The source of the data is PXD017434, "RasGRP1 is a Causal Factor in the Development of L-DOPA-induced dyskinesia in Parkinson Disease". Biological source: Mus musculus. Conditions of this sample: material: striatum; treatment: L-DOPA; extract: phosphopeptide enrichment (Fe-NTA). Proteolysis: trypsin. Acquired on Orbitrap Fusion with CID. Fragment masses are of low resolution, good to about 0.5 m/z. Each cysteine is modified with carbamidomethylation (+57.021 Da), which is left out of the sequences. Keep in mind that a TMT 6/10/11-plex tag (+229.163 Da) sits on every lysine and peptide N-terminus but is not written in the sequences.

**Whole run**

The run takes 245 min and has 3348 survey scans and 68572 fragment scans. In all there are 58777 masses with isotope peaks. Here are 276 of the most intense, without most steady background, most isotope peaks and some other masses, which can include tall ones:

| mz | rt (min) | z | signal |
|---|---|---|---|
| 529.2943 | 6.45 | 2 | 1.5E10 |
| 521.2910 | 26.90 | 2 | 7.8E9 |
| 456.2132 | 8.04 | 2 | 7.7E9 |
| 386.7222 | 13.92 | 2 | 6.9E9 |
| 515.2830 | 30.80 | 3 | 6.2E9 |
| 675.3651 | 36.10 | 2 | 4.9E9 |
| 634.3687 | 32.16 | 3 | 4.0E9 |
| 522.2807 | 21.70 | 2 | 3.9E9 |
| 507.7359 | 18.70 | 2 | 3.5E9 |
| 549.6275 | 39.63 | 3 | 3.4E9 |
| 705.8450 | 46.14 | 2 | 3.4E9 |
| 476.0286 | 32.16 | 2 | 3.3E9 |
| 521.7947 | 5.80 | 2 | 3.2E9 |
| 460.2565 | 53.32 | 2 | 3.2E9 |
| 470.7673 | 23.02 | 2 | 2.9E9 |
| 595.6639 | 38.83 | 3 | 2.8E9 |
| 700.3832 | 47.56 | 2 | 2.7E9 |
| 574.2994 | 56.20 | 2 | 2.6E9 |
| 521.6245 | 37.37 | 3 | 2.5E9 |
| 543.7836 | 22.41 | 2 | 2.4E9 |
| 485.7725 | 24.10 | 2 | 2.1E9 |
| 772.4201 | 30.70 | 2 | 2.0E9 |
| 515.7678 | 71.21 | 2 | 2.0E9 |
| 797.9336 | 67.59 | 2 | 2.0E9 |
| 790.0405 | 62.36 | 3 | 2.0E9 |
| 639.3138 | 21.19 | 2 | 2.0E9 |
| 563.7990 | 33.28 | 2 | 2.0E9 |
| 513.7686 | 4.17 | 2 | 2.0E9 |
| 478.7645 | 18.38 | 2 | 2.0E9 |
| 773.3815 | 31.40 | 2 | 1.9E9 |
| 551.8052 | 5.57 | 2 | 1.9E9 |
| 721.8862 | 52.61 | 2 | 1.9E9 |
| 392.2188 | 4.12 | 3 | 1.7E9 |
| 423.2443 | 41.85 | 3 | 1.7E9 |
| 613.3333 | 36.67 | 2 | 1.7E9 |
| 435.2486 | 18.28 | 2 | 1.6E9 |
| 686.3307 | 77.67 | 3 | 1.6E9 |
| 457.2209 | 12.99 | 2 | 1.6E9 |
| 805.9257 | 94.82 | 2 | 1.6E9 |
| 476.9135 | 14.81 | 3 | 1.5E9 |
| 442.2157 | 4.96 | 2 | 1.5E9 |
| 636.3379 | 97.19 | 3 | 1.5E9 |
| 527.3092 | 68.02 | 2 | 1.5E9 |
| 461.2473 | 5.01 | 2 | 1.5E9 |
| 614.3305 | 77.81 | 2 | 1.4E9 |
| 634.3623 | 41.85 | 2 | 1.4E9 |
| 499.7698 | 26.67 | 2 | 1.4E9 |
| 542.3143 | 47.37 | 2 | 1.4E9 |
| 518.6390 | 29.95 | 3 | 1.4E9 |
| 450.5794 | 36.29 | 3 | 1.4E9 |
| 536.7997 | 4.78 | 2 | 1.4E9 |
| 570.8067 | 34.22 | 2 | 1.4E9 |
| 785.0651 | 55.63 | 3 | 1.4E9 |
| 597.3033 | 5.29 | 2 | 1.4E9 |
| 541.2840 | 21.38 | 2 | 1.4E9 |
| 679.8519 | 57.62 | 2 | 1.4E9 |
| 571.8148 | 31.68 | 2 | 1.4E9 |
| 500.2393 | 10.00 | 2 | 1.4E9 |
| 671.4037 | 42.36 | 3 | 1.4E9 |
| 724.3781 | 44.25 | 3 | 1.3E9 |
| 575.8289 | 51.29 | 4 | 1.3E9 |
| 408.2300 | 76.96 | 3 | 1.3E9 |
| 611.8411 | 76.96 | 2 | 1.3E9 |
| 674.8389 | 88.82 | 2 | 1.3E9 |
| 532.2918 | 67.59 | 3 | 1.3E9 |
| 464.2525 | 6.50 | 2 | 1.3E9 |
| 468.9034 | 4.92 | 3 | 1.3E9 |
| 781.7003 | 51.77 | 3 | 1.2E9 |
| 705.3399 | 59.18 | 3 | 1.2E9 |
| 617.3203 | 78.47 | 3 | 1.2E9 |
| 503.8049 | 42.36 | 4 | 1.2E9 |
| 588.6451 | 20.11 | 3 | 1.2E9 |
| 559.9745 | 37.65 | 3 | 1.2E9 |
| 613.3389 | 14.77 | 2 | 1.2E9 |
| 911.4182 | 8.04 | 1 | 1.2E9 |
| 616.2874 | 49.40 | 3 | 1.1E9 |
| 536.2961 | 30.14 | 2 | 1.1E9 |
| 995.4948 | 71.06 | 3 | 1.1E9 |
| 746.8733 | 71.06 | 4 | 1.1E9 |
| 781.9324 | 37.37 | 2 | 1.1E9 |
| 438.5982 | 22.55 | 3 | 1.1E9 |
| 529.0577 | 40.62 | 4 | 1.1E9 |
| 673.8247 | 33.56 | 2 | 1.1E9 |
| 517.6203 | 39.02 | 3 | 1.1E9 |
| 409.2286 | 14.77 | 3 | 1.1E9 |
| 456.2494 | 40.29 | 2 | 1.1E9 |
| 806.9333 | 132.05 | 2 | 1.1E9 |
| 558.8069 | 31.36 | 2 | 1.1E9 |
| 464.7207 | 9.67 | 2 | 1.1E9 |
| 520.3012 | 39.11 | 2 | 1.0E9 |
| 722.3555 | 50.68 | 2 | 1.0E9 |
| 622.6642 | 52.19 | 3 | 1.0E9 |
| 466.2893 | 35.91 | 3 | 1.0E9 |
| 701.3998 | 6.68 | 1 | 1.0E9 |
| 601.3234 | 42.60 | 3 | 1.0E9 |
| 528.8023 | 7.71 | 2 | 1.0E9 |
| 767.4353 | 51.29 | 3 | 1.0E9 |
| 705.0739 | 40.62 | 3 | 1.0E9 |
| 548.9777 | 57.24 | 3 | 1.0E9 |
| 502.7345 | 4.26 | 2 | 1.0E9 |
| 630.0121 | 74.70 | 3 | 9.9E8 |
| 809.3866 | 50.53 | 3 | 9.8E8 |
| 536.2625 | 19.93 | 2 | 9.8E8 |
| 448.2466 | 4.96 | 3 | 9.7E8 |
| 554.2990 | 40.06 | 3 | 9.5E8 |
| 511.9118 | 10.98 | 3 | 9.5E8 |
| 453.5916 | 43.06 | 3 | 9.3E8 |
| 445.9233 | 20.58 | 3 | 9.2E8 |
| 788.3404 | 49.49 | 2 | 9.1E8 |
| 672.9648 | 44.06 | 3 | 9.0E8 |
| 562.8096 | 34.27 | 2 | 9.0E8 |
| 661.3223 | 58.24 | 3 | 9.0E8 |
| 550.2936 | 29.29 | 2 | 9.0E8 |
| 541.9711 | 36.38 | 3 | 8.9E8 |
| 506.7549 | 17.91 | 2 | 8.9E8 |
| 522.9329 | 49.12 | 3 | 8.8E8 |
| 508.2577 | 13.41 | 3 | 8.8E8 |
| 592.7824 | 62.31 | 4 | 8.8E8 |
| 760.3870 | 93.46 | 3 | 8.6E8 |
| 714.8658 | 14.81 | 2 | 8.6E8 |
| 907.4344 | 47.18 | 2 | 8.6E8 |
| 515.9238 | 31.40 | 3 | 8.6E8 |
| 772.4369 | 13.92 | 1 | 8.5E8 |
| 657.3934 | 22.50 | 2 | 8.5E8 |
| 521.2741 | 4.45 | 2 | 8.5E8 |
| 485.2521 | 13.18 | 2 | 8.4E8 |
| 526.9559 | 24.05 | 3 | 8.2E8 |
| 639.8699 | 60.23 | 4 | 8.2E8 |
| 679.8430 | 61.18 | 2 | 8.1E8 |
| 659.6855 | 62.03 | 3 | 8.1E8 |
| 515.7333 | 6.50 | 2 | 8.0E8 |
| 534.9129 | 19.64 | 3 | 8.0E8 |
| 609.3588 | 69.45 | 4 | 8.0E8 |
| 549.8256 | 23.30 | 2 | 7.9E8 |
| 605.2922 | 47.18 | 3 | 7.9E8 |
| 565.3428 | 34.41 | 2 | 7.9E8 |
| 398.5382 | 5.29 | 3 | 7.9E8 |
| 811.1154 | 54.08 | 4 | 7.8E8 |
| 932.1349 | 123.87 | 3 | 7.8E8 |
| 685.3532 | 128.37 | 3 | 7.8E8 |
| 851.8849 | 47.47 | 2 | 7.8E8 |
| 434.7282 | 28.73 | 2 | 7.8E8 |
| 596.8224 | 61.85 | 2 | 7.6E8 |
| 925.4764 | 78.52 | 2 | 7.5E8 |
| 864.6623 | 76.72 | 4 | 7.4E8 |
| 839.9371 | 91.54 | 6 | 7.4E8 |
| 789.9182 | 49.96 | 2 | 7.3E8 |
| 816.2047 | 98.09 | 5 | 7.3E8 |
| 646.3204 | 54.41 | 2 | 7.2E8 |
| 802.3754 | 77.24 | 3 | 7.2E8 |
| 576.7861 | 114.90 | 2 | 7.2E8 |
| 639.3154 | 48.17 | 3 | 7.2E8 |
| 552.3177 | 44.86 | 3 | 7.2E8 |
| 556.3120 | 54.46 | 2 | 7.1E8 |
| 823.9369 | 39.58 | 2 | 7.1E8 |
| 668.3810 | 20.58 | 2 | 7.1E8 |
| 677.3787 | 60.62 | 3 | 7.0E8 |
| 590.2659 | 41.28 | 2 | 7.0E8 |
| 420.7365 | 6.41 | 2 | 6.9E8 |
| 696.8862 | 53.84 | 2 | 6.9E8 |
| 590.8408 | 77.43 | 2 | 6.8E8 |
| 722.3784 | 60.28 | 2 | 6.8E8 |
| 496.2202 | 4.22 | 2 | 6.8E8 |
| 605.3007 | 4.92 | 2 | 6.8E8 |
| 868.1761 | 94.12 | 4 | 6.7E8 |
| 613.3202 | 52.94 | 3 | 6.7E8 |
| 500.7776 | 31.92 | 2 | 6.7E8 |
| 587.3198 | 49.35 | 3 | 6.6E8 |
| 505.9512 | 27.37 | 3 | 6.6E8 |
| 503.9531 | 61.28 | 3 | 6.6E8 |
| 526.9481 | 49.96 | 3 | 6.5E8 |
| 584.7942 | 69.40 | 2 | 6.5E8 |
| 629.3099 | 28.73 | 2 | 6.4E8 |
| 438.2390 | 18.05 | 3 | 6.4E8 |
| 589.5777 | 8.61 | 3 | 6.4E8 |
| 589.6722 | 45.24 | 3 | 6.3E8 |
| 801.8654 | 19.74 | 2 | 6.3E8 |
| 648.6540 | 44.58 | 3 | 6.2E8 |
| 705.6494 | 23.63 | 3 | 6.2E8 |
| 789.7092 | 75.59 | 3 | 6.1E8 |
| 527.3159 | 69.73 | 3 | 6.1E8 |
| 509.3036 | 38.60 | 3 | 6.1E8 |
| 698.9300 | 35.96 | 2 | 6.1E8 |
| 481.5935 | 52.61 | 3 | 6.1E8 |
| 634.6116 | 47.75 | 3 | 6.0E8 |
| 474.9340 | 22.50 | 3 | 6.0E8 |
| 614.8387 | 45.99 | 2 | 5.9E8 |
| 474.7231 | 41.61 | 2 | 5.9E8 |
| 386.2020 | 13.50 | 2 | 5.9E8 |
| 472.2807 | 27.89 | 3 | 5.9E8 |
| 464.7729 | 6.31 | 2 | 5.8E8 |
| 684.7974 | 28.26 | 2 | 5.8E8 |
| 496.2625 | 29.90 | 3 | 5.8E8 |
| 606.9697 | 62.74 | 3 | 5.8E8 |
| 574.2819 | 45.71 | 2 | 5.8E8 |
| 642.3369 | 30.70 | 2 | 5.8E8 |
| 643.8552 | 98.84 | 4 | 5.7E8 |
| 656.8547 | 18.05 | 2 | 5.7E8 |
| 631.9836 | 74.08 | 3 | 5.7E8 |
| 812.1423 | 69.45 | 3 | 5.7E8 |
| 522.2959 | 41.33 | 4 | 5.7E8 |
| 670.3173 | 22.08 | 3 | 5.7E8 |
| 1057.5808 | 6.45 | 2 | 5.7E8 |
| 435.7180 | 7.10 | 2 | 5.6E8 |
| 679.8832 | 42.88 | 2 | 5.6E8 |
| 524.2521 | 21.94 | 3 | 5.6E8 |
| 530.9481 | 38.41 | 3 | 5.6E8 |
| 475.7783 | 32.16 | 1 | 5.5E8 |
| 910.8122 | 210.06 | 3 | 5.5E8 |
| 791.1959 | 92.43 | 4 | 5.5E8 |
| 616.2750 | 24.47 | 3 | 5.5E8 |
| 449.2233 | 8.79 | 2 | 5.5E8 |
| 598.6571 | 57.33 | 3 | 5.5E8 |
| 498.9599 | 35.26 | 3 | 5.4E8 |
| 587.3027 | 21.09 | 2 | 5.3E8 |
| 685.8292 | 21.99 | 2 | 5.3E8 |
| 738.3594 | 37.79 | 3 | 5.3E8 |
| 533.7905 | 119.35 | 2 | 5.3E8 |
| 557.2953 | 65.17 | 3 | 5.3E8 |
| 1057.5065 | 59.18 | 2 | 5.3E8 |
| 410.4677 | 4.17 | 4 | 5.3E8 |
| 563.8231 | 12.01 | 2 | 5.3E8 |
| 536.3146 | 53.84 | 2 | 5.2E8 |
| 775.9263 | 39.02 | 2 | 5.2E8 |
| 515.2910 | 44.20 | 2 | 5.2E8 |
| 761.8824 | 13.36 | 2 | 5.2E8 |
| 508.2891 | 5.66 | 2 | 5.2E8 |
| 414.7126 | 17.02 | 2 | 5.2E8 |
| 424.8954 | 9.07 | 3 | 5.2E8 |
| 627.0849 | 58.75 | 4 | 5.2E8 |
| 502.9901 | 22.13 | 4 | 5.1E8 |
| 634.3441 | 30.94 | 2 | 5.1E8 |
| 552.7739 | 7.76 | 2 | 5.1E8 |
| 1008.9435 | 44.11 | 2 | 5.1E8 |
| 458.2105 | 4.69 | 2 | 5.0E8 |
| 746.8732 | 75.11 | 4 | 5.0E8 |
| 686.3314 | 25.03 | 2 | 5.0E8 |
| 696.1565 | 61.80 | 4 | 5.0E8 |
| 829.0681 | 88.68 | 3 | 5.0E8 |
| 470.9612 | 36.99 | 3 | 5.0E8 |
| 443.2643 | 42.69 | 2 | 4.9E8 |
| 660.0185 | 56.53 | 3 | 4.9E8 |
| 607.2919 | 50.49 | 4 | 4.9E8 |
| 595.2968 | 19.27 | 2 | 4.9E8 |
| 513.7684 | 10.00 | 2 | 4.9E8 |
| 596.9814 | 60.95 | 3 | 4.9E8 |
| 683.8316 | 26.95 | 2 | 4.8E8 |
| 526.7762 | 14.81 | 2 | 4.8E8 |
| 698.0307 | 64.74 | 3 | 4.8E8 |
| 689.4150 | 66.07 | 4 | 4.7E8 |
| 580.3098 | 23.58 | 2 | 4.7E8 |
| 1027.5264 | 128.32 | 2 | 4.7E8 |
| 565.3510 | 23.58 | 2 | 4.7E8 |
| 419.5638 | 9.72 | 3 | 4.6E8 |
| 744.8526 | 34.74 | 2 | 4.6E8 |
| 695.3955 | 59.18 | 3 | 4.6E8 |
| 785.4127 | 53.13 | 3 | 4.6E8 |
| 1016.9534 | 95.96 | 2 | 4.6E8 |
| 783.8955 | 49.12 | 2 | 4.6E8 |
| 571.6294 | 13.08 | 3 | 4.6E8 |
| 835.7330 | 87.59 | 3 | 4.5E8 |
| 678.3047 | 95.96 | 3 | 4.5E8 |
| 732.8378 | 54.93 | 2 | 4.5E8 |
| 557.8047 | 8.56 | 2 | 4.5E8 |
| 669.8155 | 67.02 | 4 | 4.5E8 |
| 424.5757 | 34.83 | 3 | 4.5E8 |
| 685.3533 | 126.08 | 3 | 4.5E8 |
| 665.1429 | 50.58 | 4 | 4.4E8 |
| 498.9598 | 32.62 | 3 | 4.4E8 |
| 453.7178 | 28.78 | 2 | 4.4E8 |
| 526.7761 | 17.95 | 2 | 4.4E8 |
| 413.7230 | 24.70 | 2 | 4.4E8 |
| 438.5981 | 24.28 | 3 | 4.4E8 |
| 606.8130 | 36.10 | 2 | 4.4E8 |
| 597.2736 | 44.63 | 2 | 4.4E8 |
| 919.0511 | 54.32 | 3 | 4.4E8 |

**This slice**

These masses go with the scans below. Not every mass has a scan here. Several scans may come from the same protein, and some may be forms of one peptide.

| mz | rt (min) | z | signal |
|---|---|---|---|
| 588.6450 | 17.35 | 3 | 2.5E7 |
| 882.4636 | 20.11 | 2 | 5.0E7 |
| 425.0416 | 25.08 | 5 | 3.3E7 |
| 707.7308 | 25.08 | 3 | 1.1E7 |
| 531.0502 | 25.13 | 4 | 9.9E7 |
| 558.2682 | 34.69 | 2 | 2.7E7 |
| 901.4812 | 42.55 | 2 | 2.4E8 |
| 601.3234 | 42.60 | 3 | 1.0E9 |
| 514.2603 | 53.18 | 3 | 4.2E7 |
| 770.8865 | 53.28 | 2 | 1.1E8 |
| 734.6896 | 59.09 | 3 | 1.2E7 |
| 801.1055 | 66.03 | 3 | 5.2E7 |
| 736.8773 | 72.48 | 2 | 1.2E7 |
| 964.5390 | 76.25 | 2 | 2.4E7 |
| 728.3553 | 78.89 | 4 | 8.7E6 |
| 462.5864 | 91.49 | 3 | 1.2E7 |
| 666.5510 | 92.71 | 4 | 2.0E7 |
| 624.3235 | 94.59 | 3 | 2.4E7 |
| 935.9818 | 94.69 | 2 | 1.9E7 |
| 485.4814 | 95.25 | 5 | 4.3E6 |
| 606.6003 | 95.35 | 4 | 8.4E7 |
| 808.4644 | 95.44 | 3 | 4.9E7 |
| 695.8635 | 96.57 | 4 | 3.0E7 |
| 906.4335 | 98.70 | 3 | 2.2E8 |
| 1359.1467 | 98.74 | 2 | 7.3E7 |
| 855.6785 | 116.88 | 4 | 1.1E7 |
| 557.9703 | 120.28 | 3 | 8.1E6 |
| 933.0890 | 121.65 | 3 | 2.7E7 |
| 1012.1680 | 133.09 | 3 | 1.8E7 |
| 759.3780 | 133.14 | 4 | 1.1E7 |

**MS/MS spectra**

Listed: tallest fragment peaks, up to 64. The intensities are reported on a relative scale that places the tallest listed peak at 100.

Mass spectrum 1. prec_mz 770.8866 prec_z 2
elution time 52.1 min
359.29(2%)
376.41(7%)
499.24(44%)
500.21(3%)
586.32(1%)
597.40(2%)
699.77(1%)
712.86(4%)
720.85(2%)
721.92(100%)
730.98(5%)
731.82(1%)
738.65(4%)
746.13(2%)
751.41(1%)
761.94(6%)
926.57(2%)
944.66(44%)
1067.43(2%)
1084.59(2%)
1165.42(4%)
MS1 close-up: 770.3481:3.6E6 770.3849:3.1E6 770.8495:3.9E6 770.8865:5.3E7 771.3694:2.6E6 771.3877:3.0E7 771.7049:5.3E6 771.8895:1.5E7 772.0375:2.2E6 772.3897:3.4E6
Fragment ions: 376.41 is y1 +K; 944.66 is y7; 597.40 is b3 +EAS(+79.97); 926.57 is y7-H2O; 499.24 is b3-H3PO4; 721.92 is precursor-H3PO4++; 761.94 is precursor-H2O++; 500.21 is b3-H3PO4 isotope
Plausible peptides:
#1 EAS(+79.97)PPTSADK, probability 0.85
From: Microtubule-associated protein 2 (Map2, P20357)

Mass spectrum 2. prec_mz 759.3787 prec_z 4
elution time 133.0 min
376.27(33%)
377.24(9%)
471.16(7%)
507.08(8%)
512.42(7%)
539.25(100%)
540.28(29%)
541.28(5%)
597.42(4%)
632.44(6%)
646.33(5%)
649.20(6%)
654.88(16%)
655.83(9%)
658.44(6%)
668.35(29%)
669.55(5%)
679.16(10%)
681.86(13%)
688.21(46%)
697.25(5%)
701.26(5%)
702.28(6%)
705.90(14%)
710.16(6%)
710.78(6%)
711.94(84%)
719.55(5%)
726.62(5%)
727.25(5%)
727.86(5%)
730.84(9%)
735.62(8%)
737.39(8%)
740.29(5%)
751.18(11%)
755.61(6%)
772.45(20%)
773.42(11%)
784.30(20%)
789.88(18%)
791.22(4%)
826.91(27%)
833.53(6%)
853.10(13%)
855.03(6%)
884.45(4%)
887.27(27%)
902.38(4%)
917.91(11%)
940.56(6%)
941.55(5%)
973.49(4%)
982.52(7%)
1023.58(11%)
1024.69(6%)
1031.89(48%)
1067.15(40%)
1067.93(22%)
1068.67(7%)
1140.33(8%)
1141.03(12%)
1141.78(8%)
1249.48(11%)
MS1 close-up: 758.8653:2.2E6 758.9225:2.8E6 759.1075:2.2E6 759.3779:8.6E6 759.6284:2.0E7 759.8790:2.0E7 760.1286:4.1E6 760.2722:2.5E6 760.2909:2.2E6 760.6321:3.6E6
Fragment ions: 376.27 is y1 +K; 539.25 is y2 +Y; 668.35 is y3 +E; 902.38 is y5 +FS; 973.49 is y6 +A; 701.26 is b5; 772.45 is b6 +A; 940.56 is b8 +PA; 853.10 is b12++; 917.91 is b13++ +E; 1031.89 is b15++ +EV; 1067.15 is b16++ +A; 1141.03 is b17++ +F; 737.39 is y4-H2O; 884.45 is y5-H2O; 1023.58 is b9-H3PO4; 1249.48 is b11-H3PO4; 377.24 is y1 isotope; 540.28 is y2 isotope; 773.42 is b6 isotope; 1024.69 is b9-H3PO4 isotope
Plausible peptides:
#1 DGSPDAPAT(+79.97)PEKEEVAFSEYK, probability 0.95
From: Microtubule-associated protein 2 (Map2, P20357)

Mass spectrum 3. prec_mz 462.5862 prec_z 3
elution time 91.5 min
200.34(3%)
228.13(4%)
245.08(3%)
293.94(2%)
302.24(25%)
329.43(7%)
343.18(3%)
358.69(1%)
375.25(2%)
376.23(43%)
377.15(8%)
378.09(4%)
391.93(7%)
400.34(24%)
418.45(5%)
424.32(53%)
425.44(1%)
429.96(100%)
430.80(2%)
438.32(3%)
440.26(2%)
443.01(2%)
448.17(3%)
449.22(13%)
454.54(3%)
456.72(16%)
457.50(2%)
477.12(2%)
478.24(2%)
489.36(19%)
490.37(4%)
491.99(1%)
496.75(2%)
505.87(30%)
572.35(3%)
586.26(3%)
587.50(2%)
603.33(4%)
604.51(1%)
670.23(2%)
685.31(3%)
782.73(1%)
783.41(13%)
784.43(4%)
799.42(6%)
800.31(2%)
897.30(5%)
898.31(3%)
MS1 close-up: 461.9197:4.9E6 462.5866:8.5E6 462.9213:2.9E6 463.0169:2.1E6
Fragment ions: 376.23 is y1 +K; 489.36 is y2 +I; 603.33 is y3 +N; 302.24 is y3++; 783.41 is b5; 897.30 is b6 +N; 449.22 is b6++; 505.87 is b7++ +I; 685.31 is b5-H3PO4; 799.42 is b6-H3PO4; 440.26 is b6-H2O++; 400.34 is b2 or b6-H3PO4++; 429.96 is precursor-H3PO4+++; 377.15 is y1 isotope; 490.37 is y2 isotope; 604.51 is y3 isotope; 784.43 is b5 isotope; 800.31 is b6-H3PO4 isotope; 898.31 is b6 isotope
Plausible peptides:
#1 IGS(+79.97)TDNIK, probability 0.65
#2 IGST(+79.97)DNIK, probability 0.20
#3 S(+79.97)ASDINLK, probability 0.05
From: Microtubule-associated protein 2 (Map2, P20357)

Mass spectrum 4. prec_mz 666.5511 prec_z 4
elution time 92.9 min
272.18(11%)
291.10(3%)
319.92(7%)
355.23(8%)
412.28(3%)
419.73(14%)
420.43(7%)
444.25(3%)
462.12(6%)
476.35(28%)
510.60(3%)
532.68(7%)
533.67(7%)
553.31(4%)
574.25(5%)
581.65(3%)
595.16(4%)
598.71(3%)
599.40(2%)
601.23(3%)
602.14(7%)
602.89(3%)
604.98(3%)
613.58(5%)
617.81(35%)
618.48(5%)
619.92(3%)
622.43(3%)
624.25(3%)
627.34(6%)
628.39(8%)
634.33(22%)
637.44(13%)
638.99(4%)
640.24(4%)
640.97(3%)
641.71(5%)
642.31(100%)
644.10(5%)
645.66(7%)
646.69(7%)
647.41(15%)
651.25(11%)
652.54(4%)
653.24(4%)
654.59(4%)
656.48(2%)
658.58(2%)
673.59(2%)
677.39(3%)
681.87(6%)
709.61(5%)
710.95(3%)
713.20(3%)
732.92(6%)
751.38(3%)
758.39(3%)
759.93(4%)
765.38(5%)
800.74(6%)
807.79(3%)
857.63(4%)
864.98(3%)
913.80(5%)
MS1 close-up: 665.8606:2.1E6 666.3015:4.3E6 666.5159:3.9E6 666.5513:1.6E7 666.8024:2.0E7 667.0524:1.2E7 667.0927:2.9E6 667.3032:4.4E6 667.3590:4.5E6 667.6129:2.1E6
Fragment ions: 272.18 is y2 +PR; 444.25 is b2 +VD; 419.73 is b6++; 476.35 is b7++ +I; 647.41 is b10++ +ITQ; 412.28 is y4-H3PO4; 681.87 is b11-H3PO4++; 642.31 is precursor-H3PO4++++
Plausible peptides:
#1 VDHGAEIITQS(+79.97)PSRS(+79.97)SVAS(+79.97)PR, probability 0.25
#2 VDHGAEIITQS(+79.97)PSRSS(+79.97)VAS(+79.97)PR, probability 0.20
#3 VDHGAEIITQS(+79.97)PS(+79.97)RSSVAS(+79.97)PR, probability 0.15
#4 VDHGAEIIT(+79.97)QSPSRS(+79.97)SVAS(+79.97)PR, probability 0.05
The site of the modification is ambiguous.
From: Microtubule-associated protein 2 (Map2, P20357), if the peptide is right

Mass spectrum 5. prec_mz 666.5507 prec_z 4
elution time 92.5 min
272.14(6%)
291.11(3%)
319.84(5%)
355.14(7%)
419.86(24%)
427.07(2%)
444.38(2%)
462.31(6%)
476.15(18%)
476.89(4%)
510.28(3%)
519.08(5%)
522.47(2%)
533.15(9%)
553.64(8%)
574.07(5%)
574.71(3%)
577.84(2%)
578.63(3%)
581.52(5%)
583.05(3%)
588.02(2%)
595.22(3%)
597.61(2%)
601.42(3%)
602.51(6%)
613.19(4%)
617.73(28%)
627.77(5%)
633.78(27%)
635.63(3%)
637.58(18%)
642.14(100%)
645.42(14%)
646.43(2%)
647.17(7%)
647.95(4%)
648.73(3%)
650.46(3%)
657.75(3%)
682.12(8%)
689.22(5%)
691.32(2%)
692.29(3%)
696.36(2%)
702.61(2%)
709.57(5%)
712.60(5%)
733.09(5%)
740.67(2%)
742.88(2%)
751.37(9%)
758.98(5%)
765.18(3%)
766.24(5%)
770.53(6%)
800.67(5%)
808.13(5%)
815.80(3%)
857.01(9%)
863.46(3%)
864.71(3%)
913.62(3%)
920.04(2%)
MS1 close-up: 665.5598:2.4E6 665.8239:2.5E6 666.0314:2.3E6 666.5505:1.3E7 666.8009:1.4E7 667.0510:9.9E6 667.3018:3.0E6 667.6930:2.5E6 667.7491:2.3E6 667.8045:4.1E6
Fragment ions: none
Plausible peptides: none found

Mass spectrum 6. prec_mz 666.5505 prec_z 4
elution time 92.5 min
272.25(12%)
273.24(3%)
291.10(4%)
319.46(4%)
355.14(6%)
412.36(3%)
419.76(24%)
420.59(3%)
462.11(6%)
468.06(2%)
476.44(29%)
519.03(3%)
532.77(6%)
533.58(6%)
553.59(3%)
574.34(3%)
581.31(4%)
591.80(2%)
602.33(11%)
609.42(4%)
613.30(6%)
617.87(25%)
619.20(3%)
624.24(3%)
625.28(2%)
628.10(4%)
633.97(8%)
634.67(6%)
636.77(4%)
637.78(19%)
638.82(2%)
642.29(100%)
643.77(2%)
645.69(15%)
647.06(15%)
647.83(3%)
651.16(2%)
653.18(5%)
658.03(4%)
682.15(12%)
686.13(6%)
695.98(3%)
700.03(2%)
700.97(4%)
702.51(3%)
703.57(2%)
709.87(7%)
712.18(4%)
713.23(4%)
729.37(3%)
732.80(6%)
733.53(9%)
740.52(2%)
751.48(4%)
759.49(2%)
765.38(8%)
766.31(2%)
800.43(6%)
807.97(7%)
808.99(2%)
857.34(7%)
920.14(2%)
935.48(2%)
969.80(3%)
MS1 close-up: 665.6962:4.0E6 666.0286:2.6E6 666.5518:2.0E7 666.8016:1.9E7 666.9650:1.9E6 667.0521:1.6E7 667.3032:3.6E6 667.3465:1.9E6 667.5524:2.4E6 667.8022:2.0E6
Fragment ions: 272.25 is y2 +PR; 602.33 is y10++; 581.31 is b3 +VDH; 419.76 is b6++ +GAE; 476.44 is b7++ +I; 412.36 is y4-H3PO4; 765.38 is y7-H2O; 682.15 is b11-H3PO4++; 935.48 is b15-H3PO4++; 642.29 is precursor-H3PO4++++
Plausible peptides:
#1 VDHGAEIITQS(+79.97)PS(+79.97)RSSVAS(+79.97)PR, probability 0.35
#2 VDHGAEIITQS(+79.97)PSRS(+79.97)SVAS(+79.97)PR, probability 0.30
#3 VDHGAEIITQS(+79.97)PSRSS(+79.97)VAS(+79.97)PR, probability 0.15
#4 VDHGAEIITQSPS(+79.97)RS(+79.97)SVAS(+79.97)PR, probability 0.05
The site of the modification is ambiguous.
From: Microtubule-associated protein 2 (Map2, P20357)

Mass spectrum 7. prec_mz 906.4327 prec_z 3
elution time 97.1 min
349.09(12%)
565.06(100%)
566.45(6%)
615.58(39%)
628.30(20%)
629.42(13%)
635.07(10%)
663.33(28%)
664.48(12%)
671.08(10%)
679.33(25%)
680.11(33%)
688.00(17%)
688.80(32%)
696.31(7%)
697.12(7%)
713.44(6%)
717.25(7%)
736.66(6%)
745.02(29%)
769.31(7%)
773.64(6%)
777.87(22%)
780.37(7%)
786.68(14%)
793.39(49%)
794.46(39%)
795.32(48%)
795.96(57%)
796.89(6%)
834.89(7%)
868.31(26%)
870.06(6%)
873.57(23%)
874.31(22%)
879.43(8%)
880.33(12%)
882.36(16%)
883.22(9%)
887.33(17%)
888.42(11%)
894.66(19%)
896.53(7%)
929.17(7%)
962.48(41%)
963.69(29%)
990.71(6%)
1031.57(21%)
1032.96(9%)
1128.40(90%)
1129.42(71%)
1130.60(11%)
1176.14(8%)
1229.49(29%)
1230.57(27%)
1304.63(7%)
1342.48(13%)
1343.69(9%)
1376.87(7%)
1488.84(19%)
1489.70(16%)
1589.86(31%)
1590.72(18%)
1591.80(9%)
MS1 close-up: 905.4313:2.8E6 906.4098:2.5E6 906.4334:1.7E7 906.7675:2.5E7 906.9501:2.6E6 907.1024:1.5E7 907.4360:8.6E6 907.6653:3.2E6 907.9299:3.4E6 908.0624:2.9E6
Fragment ions: 349.09 is y3 +SSR; 696.31 is y6 +PSY; 793.39 is y7 +P; 1128.40 is y10 +PGT(+79.97); 565.06 is y10++; 1229.49 is y11 +T; 615.58 is y11++; 1342.48 is y12 +I; 929.17 is y18++; 663.33 is b5; 962.48 is b8 +PTT; 1304.63 is b12; 688.80 is b13++ +A; 1488.84 is b14 +I; 745.02 is b14++; 1589.86 is b15 +T; 795.32 is b15++; 566.45 is y11-H3PO4++; 834.89 is b16-H2O++; 1176.14 is b22-H2O++; 679.33 is y6-NH3 or b13-H2O++; 1031.57 is a9 or y9; 664.48 is b5 isotope; 1129.42 is y10 isotope; 1230.57 is y11 isotope; 1489.70 is b14 isotope; 1590.72 is b15 isotope
Plausible peptides:
#1 SGTSTPTTPGSTAITPGT(+79.97)PPSYSSR, probability 0.90
From: Microtubule-associated protein 2 (Map2, P20357)

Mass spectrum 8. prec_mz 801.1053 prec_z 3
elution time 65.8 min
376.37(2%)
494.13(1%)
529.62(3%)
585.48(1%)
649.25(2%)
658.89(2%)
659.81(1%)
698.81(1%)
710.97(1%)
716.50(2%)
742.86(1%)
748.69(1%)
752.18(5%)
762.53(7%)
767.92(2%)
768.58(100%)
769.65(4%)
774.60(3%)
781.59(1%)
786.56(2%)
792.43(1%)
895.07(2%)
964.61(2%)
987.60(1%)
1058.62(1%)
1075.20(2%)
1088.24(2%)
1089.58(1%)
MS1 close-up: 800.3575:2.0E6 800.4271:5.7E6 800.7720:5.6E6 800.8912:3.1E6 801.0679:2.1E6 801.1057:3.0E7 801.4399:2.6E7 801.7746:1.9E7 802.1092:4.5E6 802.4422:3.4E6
Fragment ions: 658.89 is y7++; 895.07 is y9++ +KD; 649.25 is y11-H3PO4+++; 768.58 is precursor-H3PO4+++
Plausible peptides:
#1 ESS(+79.97)KDEEPLKDK, probability 0.45
#2 ES(+79.97)SKDEEPLKDK, probability 0.45
The site of the modification is ambiguous.
From: Microtubule-associated protein 2 (Map2, P20357)

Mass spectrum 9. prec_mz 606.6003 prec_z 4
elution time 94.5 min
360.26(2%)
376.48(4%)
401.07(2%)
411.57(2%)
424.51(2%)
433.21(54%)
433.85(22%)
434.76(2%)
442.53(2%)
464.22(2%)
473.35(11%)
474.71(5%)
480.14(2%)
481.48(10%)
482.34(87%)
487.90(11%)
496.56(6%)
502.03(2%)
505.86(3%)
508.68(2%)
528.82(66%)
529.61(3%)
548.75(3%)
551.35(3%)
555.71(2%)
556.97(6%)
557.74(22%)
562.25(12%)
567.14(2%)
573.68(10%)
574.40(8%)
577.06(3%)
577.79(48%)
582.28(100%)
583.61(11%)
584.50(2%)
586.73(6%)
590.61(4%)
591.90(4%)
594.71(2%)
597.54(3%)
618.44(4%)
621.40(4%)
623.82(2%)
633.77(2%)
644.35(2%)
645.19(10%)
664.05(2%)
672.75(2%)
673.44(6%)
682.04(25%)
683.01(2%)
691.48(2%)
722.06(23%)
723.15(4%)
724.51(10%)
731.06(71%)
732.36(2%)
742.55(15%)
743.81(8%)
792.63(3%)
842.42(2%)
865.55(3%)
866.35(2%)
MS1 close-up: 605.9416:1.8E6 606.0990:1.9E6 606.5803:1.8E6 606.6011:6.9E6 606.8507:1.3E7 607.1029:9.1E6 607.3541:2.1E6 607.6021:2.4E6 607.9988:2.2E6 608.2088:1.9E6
Fragment ions: 473.35 is y2 +PK; 574.40 is y3 +T; 742.55 is y5 +PA; 731.06 is y9++; 487.90 is y9+++; 724.51 is y5-H2O; 682.04 is y9-H3PO4++; 722.06 is y9-H2O++; 865.55 is b6-H3PO4; 433.21 is b6-H3PO4++; 792.63 is b10-H3PO4++; 528.82 is b10-H3PO4+++; 645.19 is y4 or b13-H2O+++; 582.28 is precursor-H3PO4++++
Plausible peptides:
#1 VAIIRT(+79.97)PPKS(+79.97)PATPK, probability 0.98
From: Microtubule-associated protein 2 (Map2, P20357)

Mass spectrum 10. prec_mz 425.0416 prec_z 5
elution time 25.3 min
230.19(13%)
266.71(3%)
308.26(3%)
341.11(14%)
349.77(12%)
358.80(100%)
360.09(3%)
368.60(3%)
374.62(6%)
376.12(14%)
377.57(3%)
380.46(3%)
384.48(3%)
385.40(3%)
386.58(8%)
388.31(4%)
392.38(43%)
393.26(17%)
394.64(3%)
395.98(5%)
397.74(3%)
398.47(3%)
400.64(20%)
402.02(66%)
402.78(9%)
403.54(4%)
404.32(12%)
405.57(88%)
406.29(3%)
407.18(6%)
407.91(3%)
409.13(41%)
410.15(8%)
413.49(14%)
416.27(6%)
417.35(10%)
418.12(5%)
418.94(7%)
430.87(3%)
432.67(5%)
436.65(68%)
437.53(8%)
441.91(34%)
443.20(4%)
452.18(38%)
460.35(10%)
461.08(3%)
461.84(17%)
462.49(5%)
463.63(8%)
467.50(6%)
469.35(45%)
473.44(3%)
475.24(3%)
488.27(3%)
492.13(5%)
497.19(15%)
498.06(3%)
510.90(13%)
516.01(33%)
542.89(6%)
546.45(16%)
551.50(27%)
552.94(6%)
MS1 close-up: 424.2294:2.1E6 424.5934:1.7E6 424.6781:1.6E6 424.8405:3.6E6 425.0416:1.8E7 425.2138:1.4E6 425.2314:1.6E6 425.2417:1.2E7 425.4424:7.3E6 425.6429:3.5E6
Fragment ions: 376.12 is y1 +K; 510.90 is y6++; 341.11 is y6+++; 546.45 is y7++ +A; 516.01 is b5++; 551.50 is b6++ +A; 461.84 is y6-H3PO4++; 469.35 is b8+++ or b9-H3PO4+++; 405.57 is precursor-H3PO4^5
Plausible peptides:
#1 KSEVQAHS(+79.97)PSRK, probability 0.98
From: Microtubule-associated protein 2 (Map2, P20357)

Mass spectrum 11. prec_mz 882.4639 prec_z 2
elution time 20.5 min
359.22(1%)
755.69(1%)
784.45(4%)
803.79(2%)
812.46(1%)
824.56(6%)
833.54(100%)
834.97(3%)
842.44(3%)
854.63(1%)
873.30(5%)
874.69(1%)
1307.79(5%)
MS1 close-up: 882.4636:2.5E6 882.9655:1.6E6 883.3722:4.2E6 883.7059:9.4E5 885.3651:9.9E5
Fragment ions: 359.22 is y3 +PSR; 1307.79 is b8-H3PO4; 833.54 is precursor-H3PO4++; 873.30 is precursor-H2O++
Plausible peptides:
#1 KSEVQAHS(+79.97)PSR, probability 0.55
From: Microtubule-associated protein 2 (Map2, P20357), if the peptide is right

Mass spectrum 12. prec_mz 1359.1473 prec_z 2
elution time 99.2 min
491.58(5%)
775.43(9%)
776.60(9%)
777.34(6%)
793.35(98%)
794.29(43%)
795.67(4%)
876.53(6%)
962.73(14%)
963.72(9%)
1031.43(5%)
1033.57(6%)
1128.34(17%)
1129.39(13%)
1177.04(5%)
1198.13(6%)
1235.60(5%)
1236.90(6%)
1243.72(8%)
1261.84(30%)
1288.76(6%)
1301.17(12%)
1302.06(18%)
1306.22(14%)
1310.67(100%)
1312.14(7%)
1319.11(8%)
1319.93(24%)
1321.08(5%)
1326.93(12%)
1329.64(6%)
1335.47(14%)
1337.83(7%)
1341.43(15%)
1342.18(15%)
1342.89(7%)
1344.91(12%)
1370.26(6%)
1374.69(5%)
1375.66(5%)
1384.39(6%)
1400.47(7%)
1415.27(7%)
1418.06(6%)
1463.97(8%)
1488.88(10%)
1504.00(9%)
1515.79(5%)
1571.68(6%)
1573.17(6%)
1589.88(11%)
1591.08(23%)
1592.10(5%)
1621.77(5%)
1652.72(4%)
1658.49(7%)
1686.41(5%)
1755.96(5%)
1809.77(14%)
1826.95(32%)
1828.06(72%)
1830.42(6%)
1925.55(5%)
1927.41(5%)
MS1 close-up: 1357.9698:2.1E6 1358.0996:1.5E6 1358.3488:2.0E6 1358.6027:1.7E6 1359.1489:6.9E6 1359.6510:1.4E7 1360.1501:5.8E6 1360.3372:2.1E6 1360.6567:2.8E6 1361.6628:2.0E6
Same neutral mass as scan 7, at another charge, but 2 min later. The peaks in common include scan 7's b8, b14, b15, y7 and y10.
Fragment ions: 793.35 is y7; 1031.43 is y9 +GT(+79.97); 1128.34 is y10 +P; 1755.96 is y17; 962.73 is b8; 1375.66 is b13; 1488.88 is b14 +I; 1589.88 is b15 +T; 775.43 is y7-H2O; 876.53 is y8-H3PO4; 1504.00 is y15-H3PO4; 1571.68 is b15-H2O; 1826.95 is b18-H3PO4; 794.29 is y7 isotope; 963.72 is b8 isotope; 1129.39 is y10 isotope
Plausible peptides:
#1 SGTSTPTTPGSTAITPGT(+79.97)PPSYSSR, probability 0.80
From: Microtubule-associated protein 2 (Map2, P20357), if the peptide is right

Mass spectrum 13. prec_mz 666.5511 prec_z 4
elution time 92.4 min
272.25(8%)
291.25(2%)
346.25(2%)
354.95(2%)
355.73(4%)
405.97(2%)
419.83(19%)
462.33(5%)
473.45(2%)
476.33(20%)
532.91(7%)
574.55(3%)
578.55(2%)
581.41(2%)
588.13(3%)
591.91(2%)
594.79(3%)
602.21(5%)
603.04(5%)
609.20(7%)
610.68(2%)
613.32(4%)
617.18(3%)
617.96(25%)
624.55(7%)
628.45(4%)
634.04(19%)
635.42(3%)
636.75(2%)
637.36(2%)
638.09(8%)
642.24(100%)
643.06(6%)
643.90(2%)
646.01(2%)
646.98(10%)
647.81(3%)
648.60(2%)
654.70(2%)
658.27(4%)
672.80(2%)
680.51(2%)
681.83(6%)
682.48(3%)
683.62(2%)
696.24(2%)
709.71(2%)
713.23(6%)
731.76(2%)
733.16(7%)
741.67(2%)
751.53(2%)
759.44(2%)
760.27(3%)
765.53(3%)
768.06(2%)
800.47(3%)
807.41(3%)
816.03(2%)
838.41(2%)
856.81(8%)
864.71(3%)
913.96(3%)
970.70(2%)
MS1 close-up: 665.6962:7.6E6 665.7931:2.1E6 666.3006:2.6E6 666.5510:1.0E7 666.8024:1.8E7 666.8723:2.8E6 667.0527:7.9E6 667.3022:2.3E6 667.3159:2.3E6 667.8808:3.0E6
Fragment ions: 272.25 is y2 +PR; 609.20 is y5 +VAS(+79.97); 696.24 is y6 +S; 602.21 is y10++; 856.81 is y14++; 581.41 is b3 +VDH; 419.83 is b6++ +GAE; 476.33 is b7++ +I; 636.75 is y11-H3PO4++; 681.83 is b11-H3PO4++; 642.24 is precursor-H3PO4++++
Plausible peptides:
#1 VDHGAEIITQS(+79.97)PSRS(+79.97)SVAS(+79.97)PR, probability 0.35
#2 VDHGAEIITQS(+79.97)PS(+79.97)RSSVAS(+79.97)PR, probability 0.25
#3 VDHGAEIITQS(+79.97)PSRSS(+79.97)VAS(+79.97)PR, probability 0.20
The site of the modification is ambiguous.
From: Microtubule-associated protein 2 (Map2, P20357), if the peptide is right

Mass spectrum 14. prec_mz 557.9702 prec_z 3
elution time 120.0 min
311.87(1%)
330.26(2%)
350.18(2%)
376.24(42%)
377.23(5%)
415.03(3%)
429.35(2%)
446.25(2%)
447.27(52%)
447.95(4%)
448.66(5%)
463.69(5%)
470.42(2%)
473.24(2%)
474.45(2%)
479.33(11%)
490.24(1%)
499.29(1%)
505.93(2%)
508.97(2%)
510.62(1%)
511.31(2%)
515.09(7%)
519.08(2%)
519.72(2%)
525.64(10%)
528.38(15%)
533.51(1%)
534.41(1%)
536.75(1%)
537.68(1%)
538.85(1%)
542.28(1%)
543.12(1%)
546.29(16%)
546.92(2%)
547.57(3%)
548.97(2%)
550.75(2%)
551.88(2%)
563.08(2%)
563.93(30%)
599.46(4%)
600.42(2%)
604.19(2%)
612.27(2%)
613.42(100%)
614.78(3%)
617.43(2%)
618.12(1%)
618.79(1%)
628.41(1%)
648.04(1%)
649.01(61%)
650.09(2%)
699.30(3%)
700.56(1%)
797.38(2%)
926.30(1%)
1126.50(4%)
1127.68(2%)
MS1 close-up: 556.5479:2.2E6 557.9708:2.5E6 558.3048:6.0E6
Fragment ions: 376.24 is y1 +K; 447.27 is y2 +A; 546.29 is y3 +V; 617.43 is y4 +A; 797.38 is b5; 463.69 is b6++ +E; 1126.50 is b8 +EA; 563.93 is b8++; 613.42 is b9++ +V; 649.01 is b10++ +A; 599.46 is y4-H2O; 699.30 is b5-H3PO4; 479.33 is b7-H3PO4++; 528.38 is b7++ or y3-H2O; 525.64 is precursor-H3PO4+++; 377.23 is y1 isotope; 600.42 is y4-H2O isotope
Plausible peptides:
#1 STVS(+79.97)IEEAVAK, probability 0.45
#2 S(+79.97)TVSIEEAVAK, probability 0.30
#3 ST(+79.97)VSIEEAVAK, probability 0.20
The site of the modification is ambiguous.
From: Microtubule-associated protein 2 (Map2, P20357)

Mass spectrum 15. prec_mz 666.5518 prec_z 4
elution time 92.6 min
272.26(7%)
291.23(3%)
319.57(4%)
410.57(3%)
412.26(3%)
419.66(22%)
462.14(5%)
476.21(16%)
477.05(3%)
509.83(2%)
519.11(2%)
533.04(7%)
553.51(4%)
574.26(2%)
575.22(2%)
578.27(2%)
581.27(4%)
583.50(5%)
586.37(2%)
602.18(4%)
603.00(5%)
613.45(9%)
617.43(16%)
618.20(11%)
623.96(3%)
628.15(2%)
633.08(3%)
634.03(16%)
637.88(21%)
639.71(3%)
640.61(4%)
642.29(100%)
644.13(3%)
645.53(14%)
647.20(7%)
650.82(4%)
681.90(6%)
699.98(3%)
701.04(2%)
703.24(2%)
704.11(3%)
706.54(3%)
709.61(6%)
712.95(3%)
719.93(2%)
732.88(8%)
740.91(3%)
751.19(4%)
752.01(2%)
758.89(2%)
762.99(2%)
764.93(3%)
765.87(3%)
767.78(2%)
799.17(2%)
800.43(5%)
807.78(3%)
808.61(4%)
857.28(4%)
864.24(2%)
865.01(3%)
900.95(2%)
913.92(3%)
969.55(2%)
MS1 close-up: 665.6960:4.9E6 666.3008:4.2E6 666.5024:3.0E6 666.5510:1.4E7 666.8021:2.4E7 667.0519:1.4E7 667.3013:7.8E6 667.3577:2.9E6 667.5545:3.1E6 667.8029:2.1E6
Fragment ions: 272.26 is y2 +PR; 800.43 is y13++; 581.27 is b3 +VDH; 419.66 is b6++ +GAE; 476.21 is b7++ +I; 412.26 is y4-H3PO4; 681.90 is b11-H3PO4++; 642.29 is precursor-H3PO4++++
Plausible peptides:
#1 VDHGAEIITQS(+79.97)PSRS(+79.97)SVAS(+79.97)PR, probability 0.35
#2 VDHGAEIITQS(+79.97)PSRSS(+79.97)VAS(+79.97)PR, probability 0.35
#3 VDHGAEIITQS(+79.97)PS(+79.97)RSSVAS(+79.97)PR, probability 0.10
The site of the modification is ambiguous.
From: Microtubule-associated protein 2 (Map2, P20357)

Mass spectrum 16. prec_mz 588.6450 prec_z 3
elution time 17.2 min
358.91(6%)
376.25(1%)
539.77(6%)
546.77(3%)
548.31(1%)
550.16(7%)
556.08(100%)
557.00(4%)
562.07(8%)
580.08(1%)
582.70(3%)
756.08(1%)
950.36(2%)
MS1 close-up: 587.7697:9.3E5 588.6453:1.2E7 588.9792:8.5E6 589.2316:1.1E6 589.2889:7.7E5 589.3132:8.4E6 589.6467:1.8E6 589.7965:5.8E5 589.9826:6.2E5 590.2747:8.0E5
Fragment ions: 376.25 is y1 +K; 546.77 is y7++; 950.36 is b7-H3PO4; 556.08 is precursor-H3PO4+++; 582.70 is precursor-H2O+++
Plausible peptides:
#1 SEVQAHS(+79.97)PSRK, probability 0.70
#2 S(+79.97)EVQAHSPSRK, probability 0.10
#3 SEVQAHSPS(+79.97)RK, probability 0.05
The site of the modification is ambiguous.
From: Microtubule-associated protein 2 (Map2, P20357)

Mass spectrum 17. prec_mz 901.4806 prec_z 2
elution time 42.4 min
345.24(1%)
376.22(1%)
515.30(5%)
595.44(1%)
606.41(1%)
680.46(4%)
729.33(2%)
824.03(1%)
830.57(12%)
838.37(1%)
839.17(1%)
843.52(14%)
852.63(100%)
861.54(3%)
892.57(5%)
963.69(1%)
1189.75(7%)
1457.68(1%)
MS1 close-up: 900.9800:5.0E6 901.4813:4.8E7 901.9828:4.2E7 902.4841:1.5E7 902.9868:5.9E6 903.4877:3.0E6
Fragment ions: 376.22 is y1 +K; 606.41 is y3 +TE; 963.69 is y4 +K; 1189.75 is y6 +PE; 729.33 is y8++ +TS(+79.97); 345.24 is b1 +D; 680.46 is y8-H3PO4++; 515.30 is b3-H3PO4; 852.63 is precursor-H3PO4++; 892.57 is precursor-H2O++
Plausible peptides:
#1 DTS(+79.97)PEKTEK, probability 0.90
#2 DT(+79.97)SPEKTEK, probability 0.05
The site of the modification is ambiguous.
From: Microtubule-associated protein 2 (Map2, P20357)

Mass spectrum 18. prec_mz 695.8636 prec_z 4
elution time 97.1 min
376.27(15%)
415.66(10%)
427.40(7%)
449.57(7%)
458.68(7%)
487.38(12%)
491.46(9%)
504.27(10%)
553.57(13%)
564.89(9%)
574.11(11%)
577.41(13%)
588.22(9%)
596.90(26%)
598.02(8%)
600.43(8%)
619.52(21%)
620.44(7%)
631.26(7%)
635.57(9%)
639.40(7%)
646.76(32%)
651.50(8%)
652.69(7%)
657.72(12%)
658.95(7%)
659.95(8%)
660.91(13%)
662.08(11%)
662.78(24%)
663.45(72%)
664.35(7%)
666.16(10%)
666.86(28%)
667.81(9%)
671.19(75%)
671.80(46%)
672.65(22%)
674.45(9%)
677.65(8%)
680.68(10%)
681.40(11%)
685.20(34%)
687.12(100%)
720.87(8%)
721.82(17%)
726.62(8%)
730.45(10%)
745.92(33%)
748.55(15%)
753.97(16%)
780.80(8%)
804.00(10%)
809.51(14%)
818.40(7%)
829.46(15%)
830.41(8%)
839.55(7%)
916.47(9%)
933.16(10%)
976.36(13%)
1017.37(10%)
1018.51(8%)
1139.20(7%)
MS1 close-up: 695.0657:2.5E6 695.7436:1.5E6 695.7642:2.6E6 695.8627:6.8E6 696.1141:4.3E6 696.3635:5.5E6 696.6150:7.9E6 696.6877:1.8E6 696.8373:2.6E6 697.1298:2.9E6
Fragment ions: 376.27 is y1 +K; 504.27 is y2 +Q; 619.52 is y3 +D; 748.55 is y4 +E; 553.57 is y5++ +K; 596.90 is y6++ +S; 753.97 is y8++ +S(+79.97)F; 933.16 is y11++ +TEQ; 651.50 is y12+++ +S; 685.20 is y13+++ +T; 487.38 is b3 +TGV; 600.43 is b4 +I; 829.46 is b6 +QT; 916.47 is b7 +S; 574.11 is b9++ +TE; 1017.37 is b14++; 730.45 is y4-H2O; 564.89 is b9-H2O++; 745.92 is b12-H3PO4++; 671.80 is precursor-H3PO4++++; 620.44 is y3 isotope; 830.41 is b6 isotope
Plausible peptides:
#1 TGVIQTSTEQS(+79.97)FSKEDQK, probability 0.55
#2 TGVIQTSTEQSFS(+79.97)KEDQK, probability 0.25
#3 TGVIQTST(+79.97)EQSFSKEDQK, probability 0.15
The site of the modification is ambiguous.
From: Microtubule-associated protein 2 (Map2, P20357)

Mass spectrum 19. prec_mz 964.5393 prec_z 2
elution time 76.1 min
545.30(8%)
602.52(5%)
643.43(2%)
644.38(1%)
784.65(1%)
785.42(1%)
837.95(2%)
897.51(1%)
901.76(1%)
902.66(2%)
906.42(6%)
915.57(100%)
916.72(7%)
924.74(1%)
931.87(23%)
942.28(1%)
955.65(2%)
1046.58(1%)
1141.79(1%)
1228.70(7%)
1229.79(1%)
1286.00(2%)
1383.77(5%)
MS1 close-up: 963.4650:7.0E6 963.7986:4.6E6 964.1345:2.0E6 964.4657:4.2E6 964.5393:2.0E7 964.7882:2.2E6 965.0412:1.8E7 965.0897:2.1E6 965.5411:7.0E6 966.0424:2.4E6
Fragment ions: 1383.77 is y8; 545.30 is b3 +VTD; 1286.00 is y8-H3PO4; 1141.79 is b7-H3PO4; 915.57 is precursor-H3PO4++; 955.65 is precursor-H2O++
Plausible peptides:
#1 VTDGIS(+79.97)KSPEK, probability 0.75
#2 VTDGISKS(+79.97)PEK, probability 0.20
The site of the modification is ambiguous.
From: Microtubule-associated protein 2 (Map2, P20357)

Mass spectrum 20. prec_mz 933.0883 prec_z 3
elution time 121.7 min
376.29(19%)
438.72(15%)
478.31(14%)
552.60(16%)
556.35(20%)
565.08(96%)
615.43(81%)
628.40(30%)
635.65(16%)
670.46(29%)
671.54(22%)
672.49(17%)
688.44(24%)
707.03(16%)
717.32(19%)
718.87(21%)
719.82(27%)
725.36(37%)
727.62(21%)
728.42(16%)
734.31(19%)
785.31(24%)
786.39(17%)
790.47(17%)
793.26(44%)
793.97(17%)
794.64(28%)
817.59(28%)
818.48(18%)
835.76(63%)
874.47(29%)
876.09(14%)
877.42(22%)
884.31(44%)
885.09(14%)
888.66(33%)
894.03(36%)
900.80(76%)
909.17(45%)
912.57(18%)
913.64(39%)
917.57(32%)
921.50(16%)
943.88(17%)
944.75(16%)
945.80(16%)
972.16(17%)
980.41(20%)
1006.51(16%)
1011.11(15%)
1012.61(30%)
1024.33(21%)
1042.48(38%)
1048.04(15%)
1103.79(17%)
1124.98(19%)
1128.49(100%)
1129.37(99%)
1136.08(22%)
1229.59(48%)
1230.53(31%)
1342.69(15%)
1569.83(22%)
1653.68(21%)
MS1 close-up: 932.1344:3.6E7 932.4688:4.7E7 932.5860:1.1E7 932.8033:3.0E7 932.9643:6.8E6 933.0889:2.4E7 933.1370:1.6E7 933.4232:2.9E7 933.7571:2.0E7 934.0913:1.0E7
Fragment ions: 793.26 is y7; 1128.49 is y10 +PGT(+79.97); 565.08 is y10++; 1229.59 is y11 +T; 615.43 is y11++; 1342.69 is y12 +I; 1042.48 is b8; 785.31 is b14++; 835.76 is b15++ +T; 884.31 is b16++ +P; 912.57 is b17++ +G; 438.72 is y8-H3PO4++; 725.36 is b5-H2O; 900.80 is precursor-H3PO4+++; 1230.53 is y11 isotope
Plausible peptides:
#1 SGTST(+79.97)PTTPGSTAITPGT(+79.97)PPSYSSR, probability 0.30
#2 SGTS(+79.97)TPTTPGSTAITPGT(+79.97)PPSYSSR, probability 0.15
#3 SGT(+79.97)STPTTPGSTAITPGT(+79.97)PPSYSSR, probability 0.10
#4 S(+79.97)GTSTPTTPGSTAITPGT(+79.97)PPSYSSR, probability 0.10
The site of the modification is ambiguous.
From: Microtubule-associated protein 2 (Map2, P20357), if the peptide is right

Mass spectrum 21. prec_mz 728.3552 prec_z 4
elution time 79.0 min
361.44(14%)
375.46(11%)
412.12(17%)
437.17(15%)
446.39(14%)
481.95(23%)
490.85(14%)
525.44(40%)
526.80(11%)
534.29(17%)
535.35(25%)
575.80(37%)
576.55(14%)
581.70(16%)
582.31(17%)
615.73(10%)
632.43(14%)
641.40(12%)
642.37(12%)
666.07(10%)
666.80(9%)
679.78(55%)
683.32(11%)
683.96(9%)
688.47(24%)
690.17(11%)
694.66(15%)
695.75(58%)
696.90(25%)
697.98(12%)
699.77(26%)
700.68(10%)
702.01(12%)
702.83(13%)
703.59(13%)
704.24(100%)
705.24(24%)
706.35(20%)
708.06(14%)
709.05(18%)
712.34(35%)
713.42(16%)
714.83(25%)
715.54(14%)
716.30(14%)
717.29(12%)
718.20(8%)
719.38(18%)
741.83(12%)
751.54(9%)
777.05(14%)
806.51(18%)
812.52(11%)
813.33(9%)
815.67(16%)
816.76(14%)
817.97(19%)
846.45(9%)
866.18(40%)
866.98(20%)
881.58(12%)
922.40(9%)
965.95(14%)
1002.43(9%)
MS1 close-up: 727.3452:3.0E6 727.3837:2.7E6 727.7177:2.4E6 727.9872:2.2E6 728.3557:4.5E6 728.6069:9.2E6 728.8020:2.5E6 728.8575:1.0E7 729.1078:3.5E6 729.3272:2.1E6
Fragment ions: 575.80 is y7++; 679.78 is y9++ +AH; 815.67 is y12++ +EAA; 866.18 is y13++ +T; 922.40 is y14++ +L; 965.95 is y15++ +S; 535.35 is b3 +APH; 361.44 is b4++ +W; 490.85 is b7++ +TSA; 534.29 is b8++ +S; 641.40 is b10++ +LT; 777.05 is b13++ +EAA; 812.52 is b14++ +A; 704.24 is precursor-H3PO4++++
Plausible peptides:
#1 APHWTSASLTEAAAHPHS(+79.97)PEM(+15.99)K, probability 0.99
From: Microtubule-associated protein 2 (Map2, P20357)

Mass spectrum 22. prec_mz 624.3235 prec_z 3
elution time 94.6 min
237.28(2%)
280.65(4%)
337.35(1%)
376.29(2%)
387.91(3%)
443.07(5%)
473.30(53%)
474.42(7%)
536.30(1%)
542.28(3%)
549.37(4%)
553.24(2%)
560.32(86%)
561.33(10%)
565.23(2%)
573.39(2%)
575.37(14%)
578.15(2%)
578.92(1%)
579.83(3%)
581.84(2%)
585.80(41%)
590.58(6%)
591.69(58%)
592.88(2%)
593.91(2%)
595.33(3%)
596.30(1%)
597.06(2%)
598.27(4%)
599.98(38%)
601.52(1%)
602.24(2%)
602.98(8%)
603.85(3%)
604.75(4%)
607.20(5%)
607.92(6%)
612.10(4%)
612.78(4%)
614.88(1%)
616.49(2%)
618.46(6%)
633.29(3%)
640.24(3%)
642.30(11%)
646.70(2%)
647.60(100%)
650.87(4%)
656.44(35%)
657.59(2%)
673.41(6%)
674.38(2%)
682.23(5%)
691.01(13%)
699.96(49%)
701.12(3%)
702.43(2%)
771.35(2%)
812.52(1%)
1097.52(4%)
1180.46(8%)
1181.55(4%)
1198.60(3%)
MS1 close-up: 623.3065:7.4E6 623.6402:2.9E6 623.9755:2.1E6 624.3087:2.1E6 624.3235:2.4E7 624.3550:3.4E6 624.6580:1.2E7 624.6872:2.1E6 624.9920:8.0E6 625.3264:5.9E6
Fragment ions: 376.29 is y1 +K; 473.30 is y2 +P; 237.28 is y2++; 560.32 is y3 +S; 280.65 is y3++; 673.41 is y4 +I; 387.91 is y5++ +T; 585.80 is y8++ +S(+79.97)LD; 1097.52 is b8; 549.37 is b8++; 1198.60 is b9 +T; 599.98 is b9++; 656.44 is b10++ +I; 699.96 is b11++ +S; 542.28 is y3-H2O; 771.35 is b6-H3PO4; 1180.46 is b9-H2O; 607.20 is b10-H3PO4++; 647.60 is b10-H2O++; 650.87 is b11-H3PO4++; 691.01 is b11-H2O++; 591.69 is precursor-H3PO4+++; 618.46 is precursor-H2O+++; 474.42 is y2 isotope; 561.33 is y3 isotope; 674.38 is y4 isotope; 1181.55 is b9-H2O isotope
Plausible peptides:
#1 GSAQES(+79.97)LDTISPK, probability 0.99
From: Microtubule-associated protein 2 (Map2, P20357)

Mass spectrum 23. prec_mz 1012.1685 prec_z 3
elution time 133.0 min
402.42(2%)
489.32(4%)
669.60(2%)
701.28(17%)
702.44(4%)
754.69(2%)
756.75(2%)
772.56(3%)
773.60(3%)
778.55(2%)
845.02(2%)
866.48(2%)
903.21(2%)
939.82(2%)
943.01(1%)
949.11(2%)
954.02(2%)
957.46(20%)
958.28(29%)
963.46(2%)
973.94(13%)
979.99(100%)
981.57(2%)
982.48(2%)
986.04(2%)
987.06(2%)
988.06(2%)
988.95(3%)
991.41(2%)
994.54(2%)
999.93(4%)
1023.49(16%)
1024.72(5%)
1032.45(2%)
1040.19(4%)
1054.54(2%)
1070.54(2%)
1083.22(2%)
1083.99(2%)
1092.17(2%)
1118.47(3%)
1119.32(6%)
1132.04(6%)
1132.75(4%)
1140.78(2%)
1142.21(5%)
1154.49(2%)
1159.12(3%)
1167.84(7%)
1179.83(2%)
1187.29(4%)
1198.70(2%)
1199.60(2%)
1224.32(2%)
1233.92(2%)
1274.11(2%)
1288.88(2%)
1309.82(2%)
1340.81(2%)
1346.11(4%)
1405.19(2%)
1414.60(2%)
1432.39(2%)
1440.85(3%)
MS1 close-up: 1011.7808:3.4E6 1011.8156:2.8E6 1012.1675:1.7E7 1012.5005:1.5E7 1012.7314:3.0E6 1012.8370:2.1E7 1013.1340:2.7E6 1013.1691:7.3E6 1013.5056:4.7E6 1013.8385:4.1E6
Same neutral mass as scan 2, in a different charge state and at about the same time. Recurring here: scan 2's b5, b6 and b17++.
Fragment ions: 957.46 is y12++; 1167.84 is y16++; 489.32 is b3 +DGS; 701.28 is b5 +PD; 772.56 is b6 +A; 1140.78 is b17++; 1083.22 is y15-H3PO4++; 1023.49 is b9-H3PO4; 973.94 is b14-NH3++ or y6; 979.99 is precursor-H3PO4+++; 702.44 is b5 isotope
Plausible peptides:
#1 DGSPDAPAT(+79.97)PEKEEVAFSEYK, probability 0.70
#2 DGSPDAPATPEKEEVAFS(+79.97)EYK, probability 0.25
The site of the modification is ambiguous.
From: Microtubule-associated protein 2 (Map2, P20357)

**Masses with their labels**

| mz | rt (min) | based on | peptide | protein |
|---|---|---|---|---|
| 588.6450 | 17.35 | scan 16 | SEVQAHS(+79.97)PSRK (site uncertain) | Map2 |
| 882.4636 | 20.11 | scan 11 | KSEVQAHS(+79.97)PSR (uncertain) | Map2, if the peptide is right |
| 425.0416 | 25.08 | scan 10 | KSEVQAHS(+79.97)PSRK | Map2 |
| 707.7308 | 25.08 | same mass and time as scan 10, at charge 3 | KSEVQAHS(+79.97)PSRK | Map2 |
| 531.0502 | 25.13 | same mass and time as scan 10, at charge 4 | KSEVQAHS(+79.97)PSRK | Map2 |
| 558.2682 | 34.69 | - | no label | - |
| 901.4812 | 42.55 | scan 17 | DTS(+79.97)PEKTEK (site uncertain) | Map2 |
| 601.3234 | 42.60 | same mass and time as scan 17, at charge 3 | DTS(+79.97)PEKTEK (site uncertain) | Map2 |
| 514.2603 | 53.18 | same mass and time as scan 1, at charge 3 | EAS(+79.97)PPTSADK | Map2 |
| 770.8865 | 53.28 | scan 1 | EAS(+79.97)PPTSADK | Map2 |
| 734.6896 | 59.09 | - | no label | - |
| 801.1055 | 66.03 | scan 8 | ESS(+79.97)KDEEPLKDK (site uncertain) | Map2 |
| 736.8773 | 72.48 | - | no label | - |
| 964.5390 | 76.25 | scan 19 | VTDGIS(+79.97)KSPEK (site uncertain) | Map2 |
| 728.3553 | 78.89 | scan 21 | APHWTSASLTEAAAHPHS(+79.97)PEM(+15.99)K | Map2 |
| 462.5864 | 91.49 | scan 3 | IGS(+79.97)TDNIK (site uncertain) | Map2 |
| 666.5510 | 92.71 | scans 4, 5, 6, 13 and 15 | VDHGAEIITQS(+79.97)PSRS(+79.97)SVAS(+79.97)PR (site uncertain) | Map2 |
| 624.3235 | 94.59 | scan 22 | GSAQES(+79.97)LDTISPK | Map2 |
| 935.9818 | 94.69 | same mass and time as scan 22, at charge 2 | GSAQES(+79.97)LDTISPK | Map2 |
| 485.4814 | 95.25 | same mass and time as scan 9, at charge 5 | VAIIRT(+79.97)PPKS(+79.97)PATPK | Map2 |
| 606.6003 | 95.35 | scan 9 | VAIIRT(+79.97)PPKS(+79.97)PATPK | Map2 |
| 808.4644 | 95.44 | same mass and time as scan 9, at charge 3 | VAIIRT(+79.97)PPKS(+79.97)PATPK | Map2 |
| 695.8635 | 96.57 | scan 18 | TGVIQTSTEQS(+79.97)FSKEDQK (site uncertain) | Map2 |
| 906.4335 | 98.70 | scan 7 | SGTSTPTTPGSTAITPGT(+79.97)PPSYSSR | Map2 |
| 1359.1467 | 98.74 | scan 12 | SGTSTPTTPGSTAITPGT(+79.97)PPSYSSR (uncertain) | Map2, if the peptide is right |
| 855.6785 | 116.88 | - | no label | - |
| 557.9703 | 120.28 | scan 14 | STVS(+79.97)IEEAVAK (site uncertain) | Map2 |
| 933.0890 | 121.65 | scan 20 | SGTST(+79.97)PTTPGSTAITPGT(+79.97)PPSYSSR (only a guess) | Map2, if the peptide is right |
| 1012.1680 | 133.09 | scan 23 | DGSPDAPAT(+79.97)PEKEEVAFSEYK (site uncertain) | Map2 |
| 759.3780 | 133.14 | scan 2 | DGSPDAPAT(+79.97)PEKEEVAFSEYK | Map2 |

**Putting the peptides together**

- Scans 1, 2, 3, 6, 7, 8, 9, 10, 14, 15, 16, 17, 18, 19, 21, 22 and 23: 15 peptides of Microtubule-associated protein 2 (Map2, P20357). These scans cover residues 11-32, 363-374, 444-454, 466-483, 598-610, 936-945, 1011-1019, 1350-1370, 1478-1489, 1532-1542, 1592-1616, 1645-1659, 1678-1685 and 1773-1793 of its 1828 residues. Scans 4, 11, 12, 13 and 20 may belong here too.